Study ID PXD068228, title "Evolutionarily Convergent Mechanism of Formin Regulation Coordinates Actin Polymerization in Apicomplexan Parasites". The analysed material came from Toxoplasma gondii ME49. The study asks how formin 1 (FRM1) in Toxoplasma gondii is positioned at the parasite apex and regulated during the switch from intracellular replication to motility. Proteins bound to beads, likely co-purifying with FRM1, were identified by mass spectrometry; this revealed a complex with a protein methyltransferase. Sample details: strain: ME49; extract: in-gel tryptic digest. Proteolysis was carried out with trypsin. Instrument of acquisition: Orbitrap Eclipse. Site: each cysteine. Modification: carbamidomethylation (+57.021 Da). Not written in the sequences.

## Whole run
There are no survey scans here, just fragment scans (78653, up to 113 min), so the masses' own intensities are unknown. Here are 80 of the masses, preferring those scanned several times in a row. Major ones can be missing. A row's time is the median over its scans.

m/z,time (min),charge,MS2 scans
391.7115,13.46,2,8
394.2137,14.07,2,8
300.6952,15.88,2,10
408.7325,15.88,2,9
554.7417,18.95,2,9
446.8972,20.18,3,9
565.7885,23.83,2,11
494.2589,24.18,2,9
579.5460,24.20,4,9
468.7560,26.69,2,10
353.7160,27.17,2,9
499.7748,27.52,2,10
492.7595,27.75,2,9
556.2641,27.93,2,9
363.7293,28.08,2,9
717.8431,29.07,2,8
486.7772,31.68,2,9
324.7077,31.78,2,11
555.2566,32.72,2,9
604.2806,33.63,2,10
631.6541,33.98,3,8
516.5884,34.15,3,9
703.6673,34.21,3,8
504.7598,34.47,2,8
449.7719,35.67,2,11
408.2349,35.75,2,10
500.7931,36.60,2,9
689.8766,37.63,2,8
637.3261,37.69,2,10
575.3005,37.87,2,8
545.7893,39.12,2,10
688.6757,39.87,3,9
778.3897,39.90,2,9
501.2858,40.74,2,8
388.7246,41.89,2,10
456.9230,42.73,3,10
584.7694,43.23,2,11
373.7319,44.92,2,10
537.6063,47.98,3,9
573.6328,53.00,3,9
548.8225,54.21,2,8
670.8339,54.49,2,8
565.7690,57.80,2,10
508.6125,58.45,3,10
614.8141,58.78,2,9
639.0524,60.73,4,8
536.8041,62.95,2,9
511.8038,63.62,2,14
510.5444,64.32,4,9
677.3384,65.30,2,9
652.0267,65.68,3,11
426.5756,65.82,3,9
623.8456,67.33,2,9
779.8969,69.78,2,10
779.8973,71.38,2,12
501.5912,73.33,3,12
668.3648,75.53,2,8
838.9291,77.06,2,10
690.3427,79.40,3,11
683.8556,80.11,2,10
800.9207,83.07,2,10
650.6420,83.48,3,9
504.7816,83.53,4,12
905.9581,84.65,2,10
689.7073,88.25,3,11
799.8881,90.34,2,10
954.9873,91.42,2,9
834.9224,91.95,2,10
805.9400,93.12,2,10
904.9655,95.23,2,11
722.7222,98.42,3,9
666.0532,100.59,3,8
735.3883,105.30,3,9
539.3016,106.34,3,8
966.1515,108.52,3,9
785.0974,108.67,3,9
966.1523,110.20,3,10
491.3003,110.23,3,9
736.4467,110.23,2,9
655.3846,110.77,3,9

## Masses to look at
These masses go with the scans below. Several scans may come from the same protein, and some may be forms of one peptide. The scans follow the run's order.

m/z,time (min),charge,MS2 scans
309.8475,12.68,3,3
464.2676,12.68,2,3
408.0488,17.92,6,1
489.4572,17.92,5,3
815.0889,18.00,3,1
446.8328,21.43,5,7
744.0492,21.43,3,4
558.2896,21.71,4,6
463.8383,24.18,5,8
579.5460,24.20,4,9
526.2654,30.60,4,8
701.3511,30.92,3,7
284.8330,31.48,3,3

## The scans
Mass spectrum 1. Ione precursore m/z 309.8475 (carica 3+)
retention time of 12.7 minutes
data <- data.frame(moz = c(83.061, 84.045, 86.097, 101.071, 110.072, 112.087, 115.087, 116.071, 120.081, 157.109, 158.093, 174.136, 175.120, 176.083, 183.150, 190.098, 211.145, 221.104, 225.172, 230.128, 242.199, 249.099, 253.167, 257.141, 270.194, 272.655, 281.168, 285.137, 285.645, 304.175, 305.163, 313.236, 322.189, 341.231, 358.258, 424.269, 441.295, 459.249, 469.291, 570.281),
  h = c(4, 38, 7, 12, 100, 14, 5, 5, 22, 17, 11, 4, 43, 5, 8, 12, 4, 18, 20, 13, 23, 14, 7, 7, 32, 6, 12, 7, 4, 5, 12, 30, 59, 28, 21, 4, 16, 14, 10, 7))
What each peak is:
m/z 175.120: y(1)
m/z 322.189: y(2)
m/z 459.249: y(3)
m/z 230.128: y(3) 2+
m/z 270.194: b(2)
m/z 341.231: b(3)
m/z 469.291: b(4)
m/z 157.109: y(1)-H2O
m/z 158.093: y(1)-NH3
m/z 305.163: y(2)-NH3
m/z 570.281: y(4)-NH3
m/z 285.645: y(4)-NH3 2+
m/z 253.167: b(2)-NH3
m/z 242.199: a(2)
m/z 313.236: a(3)
m/z 441.295: a(4)
m/z 304.175: precursor-NH3 3+
m/z 257.141: internal-HF-CO
m/z 285.137: internal-HF
m/z 84.045: Q-NH3 immonium
m/z 86.097: L/I immonium
m/z 101.071: Q immonium
m/z 110.072: H immonium
m/z 112.087: R-NH3 immonium
m/z 120.081: F immonium
Peptide call: RLAQHFR (0.99)
Protein: Polymorphic pseudokinase ROP5 (ROP5, F2YGR7)

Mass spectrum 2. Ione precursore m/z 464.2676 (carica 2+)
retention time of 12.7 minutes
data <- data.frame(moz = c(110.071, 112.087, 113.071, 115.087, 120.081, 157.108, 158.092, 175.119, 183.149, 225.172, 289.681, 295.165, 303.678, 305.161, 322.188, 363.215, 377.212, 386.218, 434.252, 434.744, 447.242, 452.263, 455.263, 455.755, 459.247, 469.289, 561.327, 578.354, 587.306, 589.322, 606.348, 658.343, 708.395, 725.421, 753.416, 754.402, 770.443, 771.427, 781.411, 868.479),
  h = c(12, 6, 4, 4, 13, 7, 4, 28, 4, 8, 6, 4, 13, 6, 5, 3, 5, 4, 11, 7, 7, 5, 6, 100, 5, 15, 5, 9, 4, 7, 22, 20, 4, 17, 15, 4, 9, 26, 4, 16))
Same neutral mass as scan 1, at another charge and at about the same time. The peaks in common include scan 1's b(4), y(1), y(2) and y(3).
What each peak is:
m/z 175.119: y(1)
m/z 322.188: y(2)
m/z 459.247: y(3)
m/z 587.306: y(4)
m/z 658.343: y(5)
m/z 771.427: y(6)
m/z 386.218: y(6) 2+
m/z 469.289: b(4)
m/z 606.348: b(5)
m/z 303.678: b(5) 2+
m/z 753.416: b(6)
m/z 377.212: b(6) 2+
m/z 157.108: y(1)-H2O
m/z 158.092: y(1)-NH3
m/z 305.161: y(2)-NH3
m/z 754.402: y(6)-NH3
m/z 452.263: b(4)-NH3
m/z 589.322: b(5)-NH3
m/z 295.165: b(5)-NH3 2+
m/z 578.354: a(5)
m/z 725.421: a(6)
m/z 455.263: precursor-H2O 2+
m/z 455.755: precursor-NH3 2+
m/z 110.071: H immonium
m/z 112.087: R-NH3 immonium
m/z 120.081: F immonium
Peptide call: RLAQHFR (0.99)
Protein: Polymorphic pseudokinase ROP5 (ROP5, F2YGR7)

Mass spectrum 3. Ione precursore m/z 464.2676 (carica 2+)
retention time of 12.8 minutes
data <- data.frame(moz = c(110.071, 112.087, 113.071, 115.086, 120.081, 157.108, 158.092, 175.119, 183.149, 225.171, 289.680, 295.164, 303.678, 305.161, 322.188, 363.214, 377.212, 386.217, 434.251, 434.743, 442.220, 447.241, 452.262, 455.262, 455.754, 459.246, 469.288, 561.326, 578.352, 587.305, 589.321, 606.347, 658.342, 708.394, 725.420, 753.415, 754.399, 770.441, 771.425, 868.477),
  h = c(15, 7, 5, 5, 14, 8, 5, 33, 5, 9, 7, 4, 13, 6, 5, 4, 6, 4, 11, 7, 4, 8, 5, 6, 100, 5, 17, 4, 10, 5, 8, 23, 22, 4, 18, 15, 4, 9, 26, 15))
The same precursor as scan 2 and at about the same time. The peaks in common include that scan's b(6) 2+, y(1), y(2), y(3), y(4), y(5), y(6) and y(6) 2+.
What each peak is:
m/z 175.119: y(1)
m/z 322.188: y(2)
m/z 459.246: y(3)
m/z 587.305: y(4)
m/z 658.342: y(5)
m/z 771.425: y(6)
m/z 386.217: y(6) 2+
m/z 469.288: b(4)
m/z 606.347: b(5)
m/z 303.678: b(5) 2+
m/z 753.415: b(6)
m/z 377.212: b(6) 2+
m/z 157.108: y(1)-H2O
m/z 158.092: y(1)-NH3
m/z 305.161: y(2)-NH3
m/z 442.220: y(3)-NH3
m/z 754.399: y(6)-NH3
m/z 452.262: b(4)-NH3
m/z 589.321: b(5)-NH3
m/z 295.164: b(5)-NH3 2+
m/z 578.352: a(5)
m/z 725.420: a(6)
m/z 455.262: precursor-H2O 2+
m/z 455.754: precursor-NH3 2+
m/z 110.071: H immonium
m/z 112.087: R-NH3 immonium
m/z 120.081: F immonium
Peptide call: RLAQHFR (0.99)
Protein: Polymorphic pseudokinase ROP5 (ROP5, F2YGR7)

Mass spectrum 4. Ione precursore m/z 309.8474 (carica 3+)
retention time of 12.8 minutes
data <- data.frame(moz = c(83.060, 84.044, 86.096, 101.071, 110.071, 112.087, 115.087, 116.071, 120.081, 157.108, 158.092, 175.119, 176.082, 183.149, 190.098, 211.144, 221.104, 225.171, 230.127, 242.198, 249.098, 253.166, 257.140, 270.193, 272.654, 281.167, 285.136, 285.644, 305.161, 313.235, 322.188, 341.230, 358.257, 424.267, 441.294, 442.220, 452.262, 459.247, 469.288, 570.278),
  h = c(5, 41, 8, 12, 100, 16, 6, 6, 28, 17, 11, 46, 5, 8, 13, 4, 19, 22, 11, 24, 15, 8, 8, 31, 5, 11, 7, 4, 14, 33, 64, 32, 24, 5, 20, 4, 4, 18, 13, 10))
The same neutral mass as scan 2, in a different charge state and at about the same time. Recurring here: scan 2's b(4), y(1), y(2) and y(3).
What each peak is:
m/z 175.119: y(1)
m/z 322.188: y(2)
m/z 459.247: y(3)
m/z 230.127: y(3) 2+
m/z 270.193: b(2)
m/z 341.230: b(3)
m/z 469.288: b(4)
m/z 157.108: y(1)-H2O
m/z 158.092: y(1)-NH3
m/z 305.161: y(2)-NH3
m/z 442.220: y(3)-NH3
m/z 570.278: y(4)-NH3
m/z 285.644: y(4)-NH3 2+
m/z 253.166: b(2)-NH3
m/z 452.262: b(4)-NH3
m/z 242.198: a(2)
m/z 313.235: a(3)
m/z 441.294: a(4)
m/z 257.140: internal-HF-CO
m/z 285.136: internal-HF
m/z 84.044: Q-NH3 immonium
m/z 86.096: L/I immonium
m/z 101.071: Q immonium
m/z 110.071: H immonium
m/z 112.087: R-NH3 immonium
m/z 120.081: F immonium
Peptide call: RLAQHFR (0.99)
Protein: Polymorphic pseudokinase ROP5 (ROP5, F2YGR7)

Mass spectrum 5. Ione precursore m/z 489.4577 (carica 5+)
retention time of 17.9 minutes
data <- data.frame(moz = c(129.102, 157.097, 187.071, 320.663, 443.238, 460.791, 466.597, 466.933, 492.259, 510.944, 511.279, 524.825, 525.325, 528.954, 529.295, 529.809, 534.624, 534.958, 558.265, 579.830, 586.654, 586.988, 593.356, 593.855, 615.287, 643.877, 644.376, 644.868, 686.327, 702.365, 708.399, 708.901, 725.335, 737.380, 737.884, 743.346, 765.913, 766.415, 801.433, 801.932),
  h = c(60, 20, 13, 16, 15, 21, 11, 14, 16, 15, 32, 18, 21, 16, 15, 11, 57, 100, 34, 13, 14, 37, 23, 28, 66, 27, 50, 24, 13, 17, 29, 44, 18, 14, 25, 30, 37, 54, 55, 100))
What each peak is:
m/z 460.791: y(8) 2+
m/z 524.825: y(9) 2+
m/z 593.356: y(10) 2+
m/z 643.877: y(11) 2+
m/z 708.399: y(12) 2+
m/z 765.913: y(13) 2+
m/z 510.944: y(13) 3+
m/z 801.433: y(14) 2+
m/z 534.624: y(14) 3+
m/z 586.654: y(16) 3+
m/z 443.238: b(5)
m/z 558.265: b(6)
m/z 615.287: b(7)
m/z 686.327: b(8)
m/z 743.346: b(9)
m/z 129.102: y(1)-H2O
m/z 725.335: b(9)-H2O
m/z 525.325: y(9) 2+ M+1
m/z 534.958: y(14) 3+ M+1
m/z 593.855: y(10) 2+ M+1
m/z 708.901: y(12) 2+ M+1
m/z 766.415: y(13) 2+ M+1
m/z 801.932: y(14) 2+ M+1
Peptide call: GRGTADGAGVADETHQGPRPPLRK (0.99)
Protein: Polymorphic pseudokinase ROP5 (ROP5, F2YGR7)

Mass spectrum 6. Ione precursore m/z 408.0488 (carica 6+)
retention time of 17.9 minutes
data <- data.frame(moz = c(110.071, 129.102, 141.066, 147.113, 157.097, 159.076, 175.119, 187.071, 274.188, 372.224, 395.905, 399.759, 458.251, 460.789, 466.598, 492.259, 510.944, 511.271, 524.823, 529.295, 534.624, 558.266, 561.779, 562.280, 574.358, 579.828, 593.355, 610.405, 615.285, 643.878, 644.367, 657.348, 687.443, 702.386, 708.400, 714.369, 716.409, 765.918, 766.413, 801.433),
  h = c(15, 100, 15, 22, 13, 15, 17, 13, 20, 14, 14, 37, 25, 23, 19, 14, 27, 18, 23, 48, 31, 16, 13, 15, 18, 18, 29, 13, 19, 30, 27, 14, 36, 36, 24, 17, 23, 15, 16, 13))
The same neutral mass as scan 5, in a different charge state and at about the same time. The peaks in common include scan 5's y(9) 2+, y(10) 2+, y(11) 2+, y(12) 2+, y(13) 2+, y(13) 3+, y(14) 2+ and y(14) 3+.
What each peak is:
m/z 147.113: y(1)
m/z 610.405: y(5)
m/z 524.823: y(9) 2+
m/z 593.355: y(10) 2+
m/z 395.905: y(10) 3+
m/z 643.878: y(11) 2+
m/z 708.400: y(12) 2+
m/z 765.918: y(13) 2+
m/z 510.944: y(13) 3+
m/z 801.433: y(14) 2+
m/z 534.624: y(14) 3+
m/z 558.266: b(6)
m/z 615.285: b(7)
m/z 129.102: y(1)-H2O
m/z 110.071: H immonium
m/z 766.413: y(13) 2+ M+1
Peptide call: GRGTADGAGVADETHQGPRPPLRK (0.90)
Protein: Polymorphic pseudokinase ROP5 (ROP5, F2YGR7)

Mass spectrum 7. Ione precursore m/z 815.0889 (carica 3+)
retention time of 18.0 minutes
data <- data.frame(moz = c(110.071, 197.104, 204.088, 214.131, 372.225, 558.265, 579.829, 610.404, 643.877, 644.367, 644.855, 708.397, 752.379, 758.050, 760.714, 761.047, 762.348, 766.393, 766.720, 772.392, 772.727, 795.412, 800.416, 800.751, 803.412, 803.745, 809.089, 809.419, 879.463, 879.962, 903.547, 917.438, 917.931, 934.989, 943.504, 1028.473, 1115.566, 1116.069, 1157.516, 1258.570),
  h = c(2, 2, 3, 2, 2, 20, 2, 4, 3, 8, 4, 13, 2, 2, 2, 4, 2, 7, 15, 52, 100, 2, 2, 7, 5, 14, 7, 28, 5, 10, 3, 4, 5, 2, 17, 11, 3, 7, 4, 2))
The same neutral mass as scan 6, in a different charge state and at about the same time. Shared peaks include scan 6's b(6), y(5), y(11) 2+ and y(12) 2+.
What each peak is:
m/z 610.404: y(5)
m/z 643.877: y(11) 2+
m/z 708.397: y(12) 2+
m/z 879.463: y(16) 2+
m/z 943.504: y(18) 2+
m/z 1115.566: y(22) 2+
m/z 214.131: b(2)
m/z 558.265: b(6)
m/z 1028.473: b(12)
m/z 1157.516: b(13)
m/z 1258.570: b(14)
m/z 762.348: b(16) 2+
m/z 917.438: b(19) 2+
m/z 903.547: y(8)-NH3
m/z 934.989: y(18)-NH3 2+
m/z 197.104: b(2)-NH3
m/z 809.089: precursor-H2O 3+
m/z 809.419: precursor-NH3 3+
m/z 110.071: H immonium
m/z 879.962: y(16) 2+ M+1
m/z 1116.069: y(22) 2+ M+1
Peptide call: GRGTADGAGVADETHQGPRPPLRK (0.90)
Protein: Polymorphic pseudokinase ROP5 (ROP5, F2YGR7)

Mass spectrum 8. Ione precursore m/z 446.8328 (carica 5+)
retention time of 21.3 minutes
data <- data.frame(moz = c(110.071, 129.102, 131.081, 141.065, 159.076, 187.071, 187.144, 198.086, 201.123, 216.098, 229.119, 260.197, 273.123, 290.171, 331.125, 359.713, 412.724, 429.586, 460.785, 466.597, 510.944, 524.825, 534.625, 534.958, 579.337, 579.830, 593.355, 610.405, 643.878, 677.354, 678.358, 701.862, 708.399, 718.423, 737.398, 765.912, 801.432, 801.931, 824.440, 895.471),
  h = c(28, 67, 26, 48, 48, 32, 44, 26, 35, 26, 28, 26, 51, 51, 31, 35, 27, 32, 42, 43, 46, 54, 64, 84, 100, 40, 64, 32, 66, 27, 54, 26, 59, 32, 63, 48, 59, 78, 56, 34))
Compared with scan 7, this peptide measures about 213.12 Da lighter. The peaks in common include that scan's y(5), y(11) 2+ and y(12) 2+.
What each peak is:
m/z 610.405: y(5)
m/z 524.825: y(9) 2+
m/z 593.355: y(10) 2+
m/z 643.878: y(11) 2+
m/z 429.586: y(11) 3+
m/z 708.399: y(12) 2+
m/z 765.912: y(13) 2+
m/z 510.944: y(13) 3+
m/z 801.432: y(14) 2+
m/z 534.625: y(14) 3+
m/z 159.076: b(2)
m/z 129.102: y(1)-H2O
m/z 141.065: b(2)-H2O
m/z 131.081: a(2)
m/z 110.071: H immonium
m/z 534.958: y(14) 3+ M+1
m/z 801.931: y(14) 2+ M+1
Peptide call: GTADGAGVADETHQGPRPPLRK (0.90)
Protein: Polymorphic pseudokinase ROP5 (ROP5, F2YGR7)
Probable second peptide in the scan: TNDLASGTPHVAR/3 at m/z 446.90, with b(2) 216.098, b(3) 331.125, y(5) 579.337, y(8) 824.440, y(9) 895.471

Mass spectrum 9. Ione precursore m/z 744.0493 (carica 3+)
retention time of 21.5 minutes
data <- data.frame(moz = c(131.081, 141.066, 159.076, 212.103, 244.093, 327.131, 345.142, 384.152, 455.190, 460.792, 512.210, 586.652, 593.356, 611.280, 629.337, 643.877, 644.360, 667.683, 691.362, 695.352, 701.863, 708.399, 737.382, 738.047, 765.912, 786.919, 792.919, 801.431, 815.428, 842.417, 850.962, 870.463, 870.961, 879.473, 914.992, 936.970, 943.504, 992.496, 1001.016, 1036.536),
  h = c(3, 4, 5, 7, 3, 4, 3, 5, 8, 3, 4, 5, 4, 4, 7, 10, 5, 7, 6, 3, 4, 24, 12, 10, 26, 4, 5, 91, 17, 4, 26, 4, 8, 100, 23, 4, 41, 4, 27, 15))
The same neutral mass as scan 8, in a different charge state and at about the same time. Shared peaks include scan 8's b(2), y(10) 2+, y(11) 2+, y(12) 2+, y(13) 2+ and y(14) 2+.
What each peak is:
m/z 460.792: y(8) 2+
m/z 593.356: y(10) 2+
m/z 643.877: y(11) 2+
m/z 708.399: y(12) 2+
m/z 765.912: y(13) 2+
m/z 801.431: y(14) 2+
m/z 850.962: y(15) 2+
m/z 879.473: y(16) 2+
m/z 914.992: y(17) 2+
m/z 943.504: y(18) 2+
m/z 1001.016: y(19) 2+
m/z 667.683: y(19) 3+
m/z 1036.536: y(20) 2+
m/z 691.362: y(20) 3+
m/z 159.076: b(2)
m/z 345.142: b(4)
m/z 792.919: y(14)-NH3 2+
m/z 870.463: y(16)-H2O 2+
m/z 870.961: y(16)-NH3 2+
m/z 992.496: y(19)-NH3 2+
m/z 141.066: b(2)-H2O
m/z 212.103: b(3)-H2O
m/z 327.131: b(4)-H2O
m/z 384.152: b(5)-H2O
m/z 455.190: b(6)-H2O
m/z 512.210: b(7)-H2O
m/z 611.280: b(8)-H2O
m/z 131.081: a(2)
m/z 738.047: precursor-H2O 3+
m/z 244.093: internal-ADG
Peptide call: GTADGAGVADETHQGPRPPLRK (0.99)
Protein: Polymorphic pseudokinase ROP5 (ROP5, F2YGR7)

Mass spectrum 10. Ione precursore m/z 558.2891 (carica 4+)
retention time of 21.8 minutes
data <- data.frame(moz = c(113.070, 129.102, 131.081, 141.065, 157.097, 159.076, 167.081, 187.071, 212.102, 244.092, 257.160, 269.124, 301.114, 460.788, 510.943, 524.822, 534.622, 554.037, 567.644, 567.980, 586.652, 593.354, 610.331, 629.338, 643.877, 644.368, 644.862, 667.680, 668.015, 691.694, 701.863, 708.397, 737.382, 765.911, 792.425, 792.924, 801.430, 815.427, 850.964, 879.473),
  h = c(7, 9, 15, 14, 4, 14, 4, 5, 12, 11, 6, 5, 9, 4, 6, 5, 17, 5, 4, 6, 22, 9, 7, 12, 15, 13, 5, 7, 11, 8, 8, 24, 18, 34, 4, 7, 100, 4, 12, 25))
Same neutral mass as scan 8, in a different charge state. Recurring here: that scan's y(9) 2+, y(10) 2+, y(11) 2+, y(12) 2+, y(13) 2+, y(13) 3+, y(14) 2+ and y(14) 3+.
What each peak is:
m/z 460.788: y(8) 2+
m/z 524.822: y(9) 2+
m/z 593.354: y(10) 2+
m/z 643.877: y(11) 2+
m/z 708.397: y(12) 2+
m/z 765.911: y(13) 2+
m/z 510.943: y(13) 3+
m/z 801.430: y(14) 2+
m/z 534.622: y(14) 3+
m/z 850.964: y(15) 2+
m/z 567.644: y(15) 3+
m/z 879.473: y(16) 2+
m/z 586.652: y(16) 3+
m/z 610.331: y(17) 3+
m/z 629.338: y(18) 3+
m/z 667.680: y(19) 3+
m/z 159.076: b(2)
m/z 129.102: y(1)-H2O
m/z 792.425: y(14)-H2O 2+
m/z 141.065: b(2)-H2O
m/z 212.102: b(3)-H2O
m/z 131.081: a(2)
m/z 554.037: precursor-NH3 4+
m/z 157.097: internal-GV
m/z 187.071: internal-AD
m/z 244.092: internal-ADG
m/z 301.114: internal-DGAG
m/z 567.980: y(15) 3+ M+1
m/z 668.015: y(19) 3+ M+1
m/z 792.924: y(14)-H2O 2+ M+1
Peptide call: GTADGAGVADETHQGPRPPLRK (0.99)
Protein: Polymorphic pseudokinase ROP5 (ROP5, F2YGR7)

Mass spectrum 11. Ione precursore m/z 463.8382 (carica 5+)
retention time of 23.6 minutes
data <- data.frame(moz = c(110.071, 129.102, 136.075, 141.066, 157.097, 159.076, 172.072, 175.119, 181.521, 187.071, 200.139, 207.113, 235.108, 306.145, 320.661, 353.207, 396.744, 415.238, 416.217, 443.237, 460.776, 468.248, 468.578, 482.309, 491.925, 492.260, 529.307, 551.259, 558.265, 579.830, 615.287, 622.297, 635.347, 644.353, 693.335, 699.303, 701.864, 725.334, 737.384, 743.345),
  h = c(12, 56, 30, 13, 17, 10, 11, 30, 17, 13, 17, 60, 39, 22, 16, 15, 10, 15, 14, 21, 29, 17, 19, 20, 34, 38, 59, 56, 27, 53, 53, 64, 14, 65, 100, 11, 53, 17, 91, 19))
Against scan 7, the neutral mass is about 128.09 Da lighter. The peaks in common include that scan's b(6). Moved by the same mass, divided by the ion's charge: scan 7's y(5) to 482.309 (y(4) here), y(11) 2+ to 579.830 (y(10) 2+ here), y(12) 2+ to 644.353 (y(11) 2+ here).
What each peak is:
m/z 175.119: y(1)
m/z 482.309: y(4)
m/z 396.744: y(7) 2+
m/z 460.776: y(8) 2+
m/z 529.307: y(9) 2+
m/z 353.207: y(9) 3+
m/z 579.830: y(10) 2+
m/z 644.353: y(11) 2+
m/z 701.864: y(12) 2+
m/z 468.248: y(12) 3+
m/z 737.384: y(13) 2+
m/z 491.925: y(13) 3+
m/z 443.237: b(5)
m/z 558.265: b(6)
m/z 615.287: b(7)
m/z 743.345: b(9)
m/z 635.347: y(11)-H2O 2+
m/z 725.334: b(9)-H2O
m/z 129.102: internal-GV-CO
m/z 141.066: internal-GT-H2O
m/z 157.097: internal-GV
m/z 159.076: internal-GT
m/z 187.071: internal-AD
m/z 110.071: H immonium
m/z 492.260: y(13) 3+ M+1
Peptide call: GRGTADGAGVADETHQGPRPPLR (0.99)
Protein: Polymorphic pseudokinase ROP5 (ROP5, F2YGR7)

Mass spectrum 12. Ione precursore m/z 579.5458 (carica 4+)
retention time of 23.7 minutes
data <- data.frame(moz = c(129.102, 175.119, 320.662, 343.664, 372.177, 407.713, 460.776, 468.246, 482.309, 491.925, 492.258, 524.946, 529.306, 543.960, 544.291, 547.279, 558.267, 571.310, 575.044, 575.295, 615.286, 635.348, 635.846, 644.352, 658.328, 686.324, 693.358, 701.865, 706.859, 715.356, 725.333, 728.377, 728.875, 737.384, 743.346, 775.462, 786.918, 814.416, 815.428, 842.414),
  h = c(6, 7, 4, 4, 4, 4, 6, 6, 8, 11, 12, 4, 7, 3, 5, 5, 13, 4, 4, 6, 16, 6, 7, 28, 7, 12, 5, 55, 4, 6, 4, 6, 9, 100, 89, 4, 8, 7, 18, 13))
The same neutral mass as scan 11, at another charge and at about the same time. Shared peaks include scan 11's y(4), y(8) 2+, y(9) 2+, y(11) 2+, y(12) 2+, y(12) 3+, y(13) 2+ and y(13) 3+.
What each peak is:
m/z 175.119: y(1)
m/z 482.309: y(4)
m/z 460.776: y(8) 2+
m/z 529.306: y(9) 2+
m/z 644.352: y(11) 2+
m/z 701.865: y(12) 2+
m/z 468.246: y(12) 3+
m/z 737.384: y(13) 2+
m/z 491.925: y(13) 3+
m/z 786.918: y(14) 2+
m/z 524.946: y(14) 3+
m/z 815.428: y(15) 2+
m/z 543.960: y(15) 3+
m/z 558.267: b(6)
m/z 615.286: b(7)
m/z 686.324: b(8)
m/z 343.664: b(8) 2+
m/z 743.346: b(9)
m/z 372.177: b(9) 2+
m/z 842.414: b(10)
m/z 775.462: y(7)-NH3
m/z 635.348: y(11)-H2O 2+
m/z 693.358: y(12)-NH3 2+
m/z 728.377: y(13)-H2O 2+
m/z 728.875: y(13)-NH3 2+
m/z 725.333: b(9)-H2O
m/z 658.328: a(8)
m/z 814.416: a(10)
m/z 575.044: precursor-H2O 4+
m/z 575.295: precursor-NH3 4+
m/z 492.258: y(13) 3+ M+1
m/z 544.291: y(15) 3+ M+1
m/z 635.846: y(11)-H2O 2+ M+1
Peptide call: GRGTADGAGVADETHQGPRPPLR (0.99)
Protein: Polymorphic pseudokinase ROP5 (ROP5, F2YGR7)

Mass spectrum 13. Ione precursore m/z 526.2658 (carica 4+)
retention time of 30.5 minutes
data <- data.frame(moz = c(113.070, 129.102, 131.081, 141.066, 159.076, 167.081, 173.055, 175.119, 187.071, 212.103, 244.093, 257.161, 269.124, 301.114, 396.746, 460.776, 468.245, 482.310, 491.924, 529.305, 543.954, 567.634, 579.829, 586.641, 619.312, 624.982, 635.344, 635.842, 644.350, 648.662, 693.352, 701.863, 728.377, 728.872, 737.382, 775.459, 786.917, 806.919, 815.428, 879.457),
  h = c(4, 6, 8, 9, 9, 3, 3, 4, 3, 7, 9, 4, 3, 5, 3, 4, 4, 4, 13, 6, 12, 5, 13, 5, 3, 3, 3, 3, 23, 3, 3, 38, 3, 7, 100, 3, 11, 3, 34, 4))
Compared with scan 9, the neutral mass is about 128.09 Da lighter. The peaks in common include that scan's b(2). Moved by the same mass, divided by the ion's charge: scan 9's y(8) 2+ to 396.746 (y(7) 2+ here), y(10) 2+ to 529.305 (y(9) 2+ here), y(11) 2+ to 579.829 (y(10) 2+ here), y(12) 2+ to 644.350 (y(11) 2+ here), y(13) 2+ to 701.863 (y(12) 2+ here).
What each peak is:
m/z 175.119: y(1)
m/z 482.310: y(4)
m/z 396.746: y(7) 2+
m/z 460.776: y(8) 2+
m/z 529.305: y(9) 2+
m/z 579.829: y(10) 2+
m/z 644.350: y(11) 2+
m/z 701.863: y(12) 2+
m/z 468.245: y(12) 3+
m/z 737.382: y(13) 2+
m/z 491.924: y(13) 3+
m/z 786.917: y(14) 2+
m/z 815.428: y(15) 2+
m/z 543.954: y(15) 3+
m/z 567.634: y(16) 3+
m/z 879.457: y(17) 2+
m/z 586.641: y(17) 3+
m/z 624.982: y(18) 3+
m/z 648.662: y(19) 3+
m/z 159.076: b(2)
m/z 775.459: y(7)-NH3
m/z 635.344: y(11)-H2O 2+
m/z 635.842: y(11)-NH3 2+
m/z 693.352: y(12)-NH3 2+
m/z 728.377: y(13)-H2O 2+
m/z 728.872: y(13)-NH3 2+
m/z 806.919: y(15)-NH3 2+
m/z 141.066: b(2)-H2O
m/z 212.103: b(3)-H2O
m/z 131.081: a(2)
m/z 173.055: internal-DG
m/z 187.071: internal-AD
m/z 244.093: internal-ADG
m/z 301.114: internal-DGAG
Peptide call: GTADGAGVADETHQGPRPPLR (0.99)
Protein: Polymorphic pseudokinase ROP5 (ROP5, F2YGR7)

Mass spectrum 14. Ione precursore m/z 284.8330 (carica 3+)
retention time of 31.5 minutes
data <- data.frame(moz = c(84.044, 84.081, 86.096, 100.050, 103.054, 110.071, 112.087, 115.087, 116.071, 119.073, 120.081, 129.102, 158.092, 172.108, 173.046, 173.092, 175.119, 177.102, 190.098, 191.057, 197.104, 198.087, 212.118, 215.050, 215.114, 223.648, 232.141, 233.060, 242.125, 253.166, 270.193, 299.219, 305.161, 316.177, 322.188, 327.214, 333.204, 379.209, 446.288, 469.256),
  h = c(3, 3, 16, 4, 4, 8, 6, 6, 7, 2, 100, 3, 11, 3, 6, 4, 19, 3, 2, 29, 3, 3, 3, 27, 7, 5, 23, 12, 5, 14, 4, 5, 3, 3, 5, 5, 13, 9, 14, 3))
What each peak is:
m/z 175.119: y(1)
m/z 232.141: y(2)
m/z 379.209: y(3)
m/z 270.193: b(2)
m/z 327.214: b(3)
m/z 158.092: y(1)-NH3
m/z 215.114: y(2)-NH3
m/z 253.166: b(2)-NH3
m/z 299.219: a(3)
m/z 86.096: L/I immonium
m/z 112.087: R-NH3 immonium
m/z 120.081: F immonium
Peptide call: LRGFFGR (0.99)
Protein: Polymorphic pseudokinase ROP5 (ROP5, F2YGR7)

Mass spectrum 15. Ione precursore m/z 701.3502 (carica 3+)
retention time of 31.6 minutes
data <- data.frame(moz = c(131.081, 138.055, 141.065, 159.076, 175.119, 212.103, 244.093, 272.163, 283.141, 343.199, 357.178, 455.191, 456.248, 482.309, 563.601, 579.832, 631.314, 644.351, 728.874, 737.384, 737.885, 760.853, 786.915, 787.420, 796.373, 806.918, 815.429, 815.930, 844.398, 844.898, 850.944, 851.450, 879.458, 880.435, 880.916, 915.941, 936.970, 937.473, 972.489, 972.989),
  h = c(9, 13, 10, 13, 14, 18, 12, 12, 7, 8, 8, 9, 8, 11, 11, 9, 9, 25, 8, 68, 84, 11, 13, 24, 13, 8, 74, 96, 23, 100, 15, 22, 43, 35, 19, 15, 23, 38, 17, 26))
Same neutral mass as scan 13, in a different charge state. The peaks in common include that scan's y(1), y(4), y(10) 2+, y(11) 2+, y(13) 2+, y(14) 2+, y(15) 2+ and y(17) 2+.
What each peak is:
m/z 175.119: y(1)
m/z 482.309: y(4)
m/z 579.832: y(10) 2+
m/z 644.351: y(11) 2+
m/z 737.384: y(13) 2+
m/z 786.915: y(14) 2+
m/z 815.429: y(15) 2+
m/z 850.944: y(16) 2+
m/z 879.458: y(17) 2+
m/z 936.970: y(18) 2+
m/z 972.489: y(19) 2+
m/z 159.076: b(2)
m/z 728.874: y(13)-NH3 2+
m/z 806.918: y(15)-NH3 2+
m/z 141.065: b(2)-H2O
m/z 212.103: b(3)-H2O
m/z 455.191: b(6)-H2O
m/z 131.081: a(2)
m/z 244.093: internal-ADG
m/z 283.141: internal-QGP
m/z 737.885: y(13) 2+ M+1
m/z 787.420: y(14) 2+ M+1
m/z 815.930: y(15) 2+ M+1
m/z 851.450: y(16) 2+ M+1
m/z 937.473: y(18) 2+ M+1
m/z 972.989: y(19) 2+ M+1
Peptide call: GTADGAGVADETHQGPRPPLR (0.99)
Protein: Polymorphic pseudokinase ROP5 (ROP5, F2YGR7)

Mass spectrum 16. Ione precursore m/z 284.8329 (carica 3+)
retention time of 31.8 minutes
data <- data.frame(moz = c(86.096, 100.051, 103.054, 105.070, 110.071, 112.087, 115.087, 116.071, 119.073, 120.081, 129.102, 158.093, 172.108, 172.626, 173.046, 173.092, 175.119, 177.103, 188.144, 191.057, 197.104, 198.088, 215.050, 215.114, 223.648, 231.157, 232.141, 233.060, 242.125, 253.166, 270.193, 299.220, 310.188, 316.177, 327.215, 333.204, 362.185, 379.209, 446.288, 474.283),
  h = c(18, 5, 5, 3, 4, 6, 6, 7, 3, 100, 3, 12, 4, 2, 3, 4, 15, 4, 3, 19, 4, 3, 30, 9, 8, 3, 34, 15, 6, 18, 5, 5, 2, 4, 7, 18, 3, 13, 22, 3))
Same precursor as scan 14 and at about the same time. Recurring here: scan 14's b(2), b(3), y(1), y(2) and y(3).
What each peak is:
m/z 175.119: y(1)
m/z 232.141: y(2)
m/z 379.209: y(3)
m/z 270.193: b(2)
m/z 327.215: b(3)
m/z 474.283: b(4)
m/z 158.093: y(1)-NH3
m/z 215.114: y(2)-NH3
m/z 362.185: y(3)-NH3
m/z 253.166: b(2)-NH3
m/z 310.188: b(3)-NH3
m/z 299.220: a(3)
m/z 446.288: a(4)
m/z 86.096: L/I immonium
m/z 112.087: R-NH3 immonium
m/z 120.081: F immonium
Peptide call: LRGFFGR (0.99)
Protein: Polymorphic pseudokinase ROP5 (ROP5, F2YGR7)

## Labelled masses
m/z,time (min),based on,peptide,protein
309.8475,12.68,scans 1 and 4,RLAQHFR,ROP5
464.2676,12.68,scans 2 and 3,RLAQHFR,ROP5
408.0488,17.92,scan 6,GRGTADGAGVADETHQGPRPPLRK,ROP5
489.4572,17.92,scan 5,GRGTADGAGVADETHQGPRPPLRK,ROP5
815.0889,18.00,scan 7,GRGTADGAGVADETHQGPRPPLRK,ROP5
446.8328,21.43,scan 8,GTADGAGVADETHQGPRPPLRK,ROP5
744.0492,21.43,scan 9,GTADGAGVADETHQGPRPPLRK,ROP5
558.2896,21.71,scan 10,GTADGAGVADETHQGPRPPLRK,ROP5
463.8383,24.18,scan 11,GRGTADGAGVADETHQGPRPPLR,ROP5
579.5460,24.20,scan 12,GRGTADGAGVADETHQGPRPPLR,ROP5
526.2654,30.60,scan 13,GTADGAGVADETHQGPRPPLR,ROP5
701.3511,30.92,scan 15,GTADGAGVADETHQGPRPPLR,ROP5
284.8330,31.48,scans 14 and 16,LRGFFGR,ROP5

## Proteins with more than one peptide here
- Scans 1, 2, 3, 4, 5, 6, 7, 8, 9, 10, 11, 12, 13, 14, 15 and 16: 6 peptides of Polymorphic pseudokinase ROP5 (ROP5, F2YGR7). These scans cover residues 104-134 and 136-142 of its 549 residues.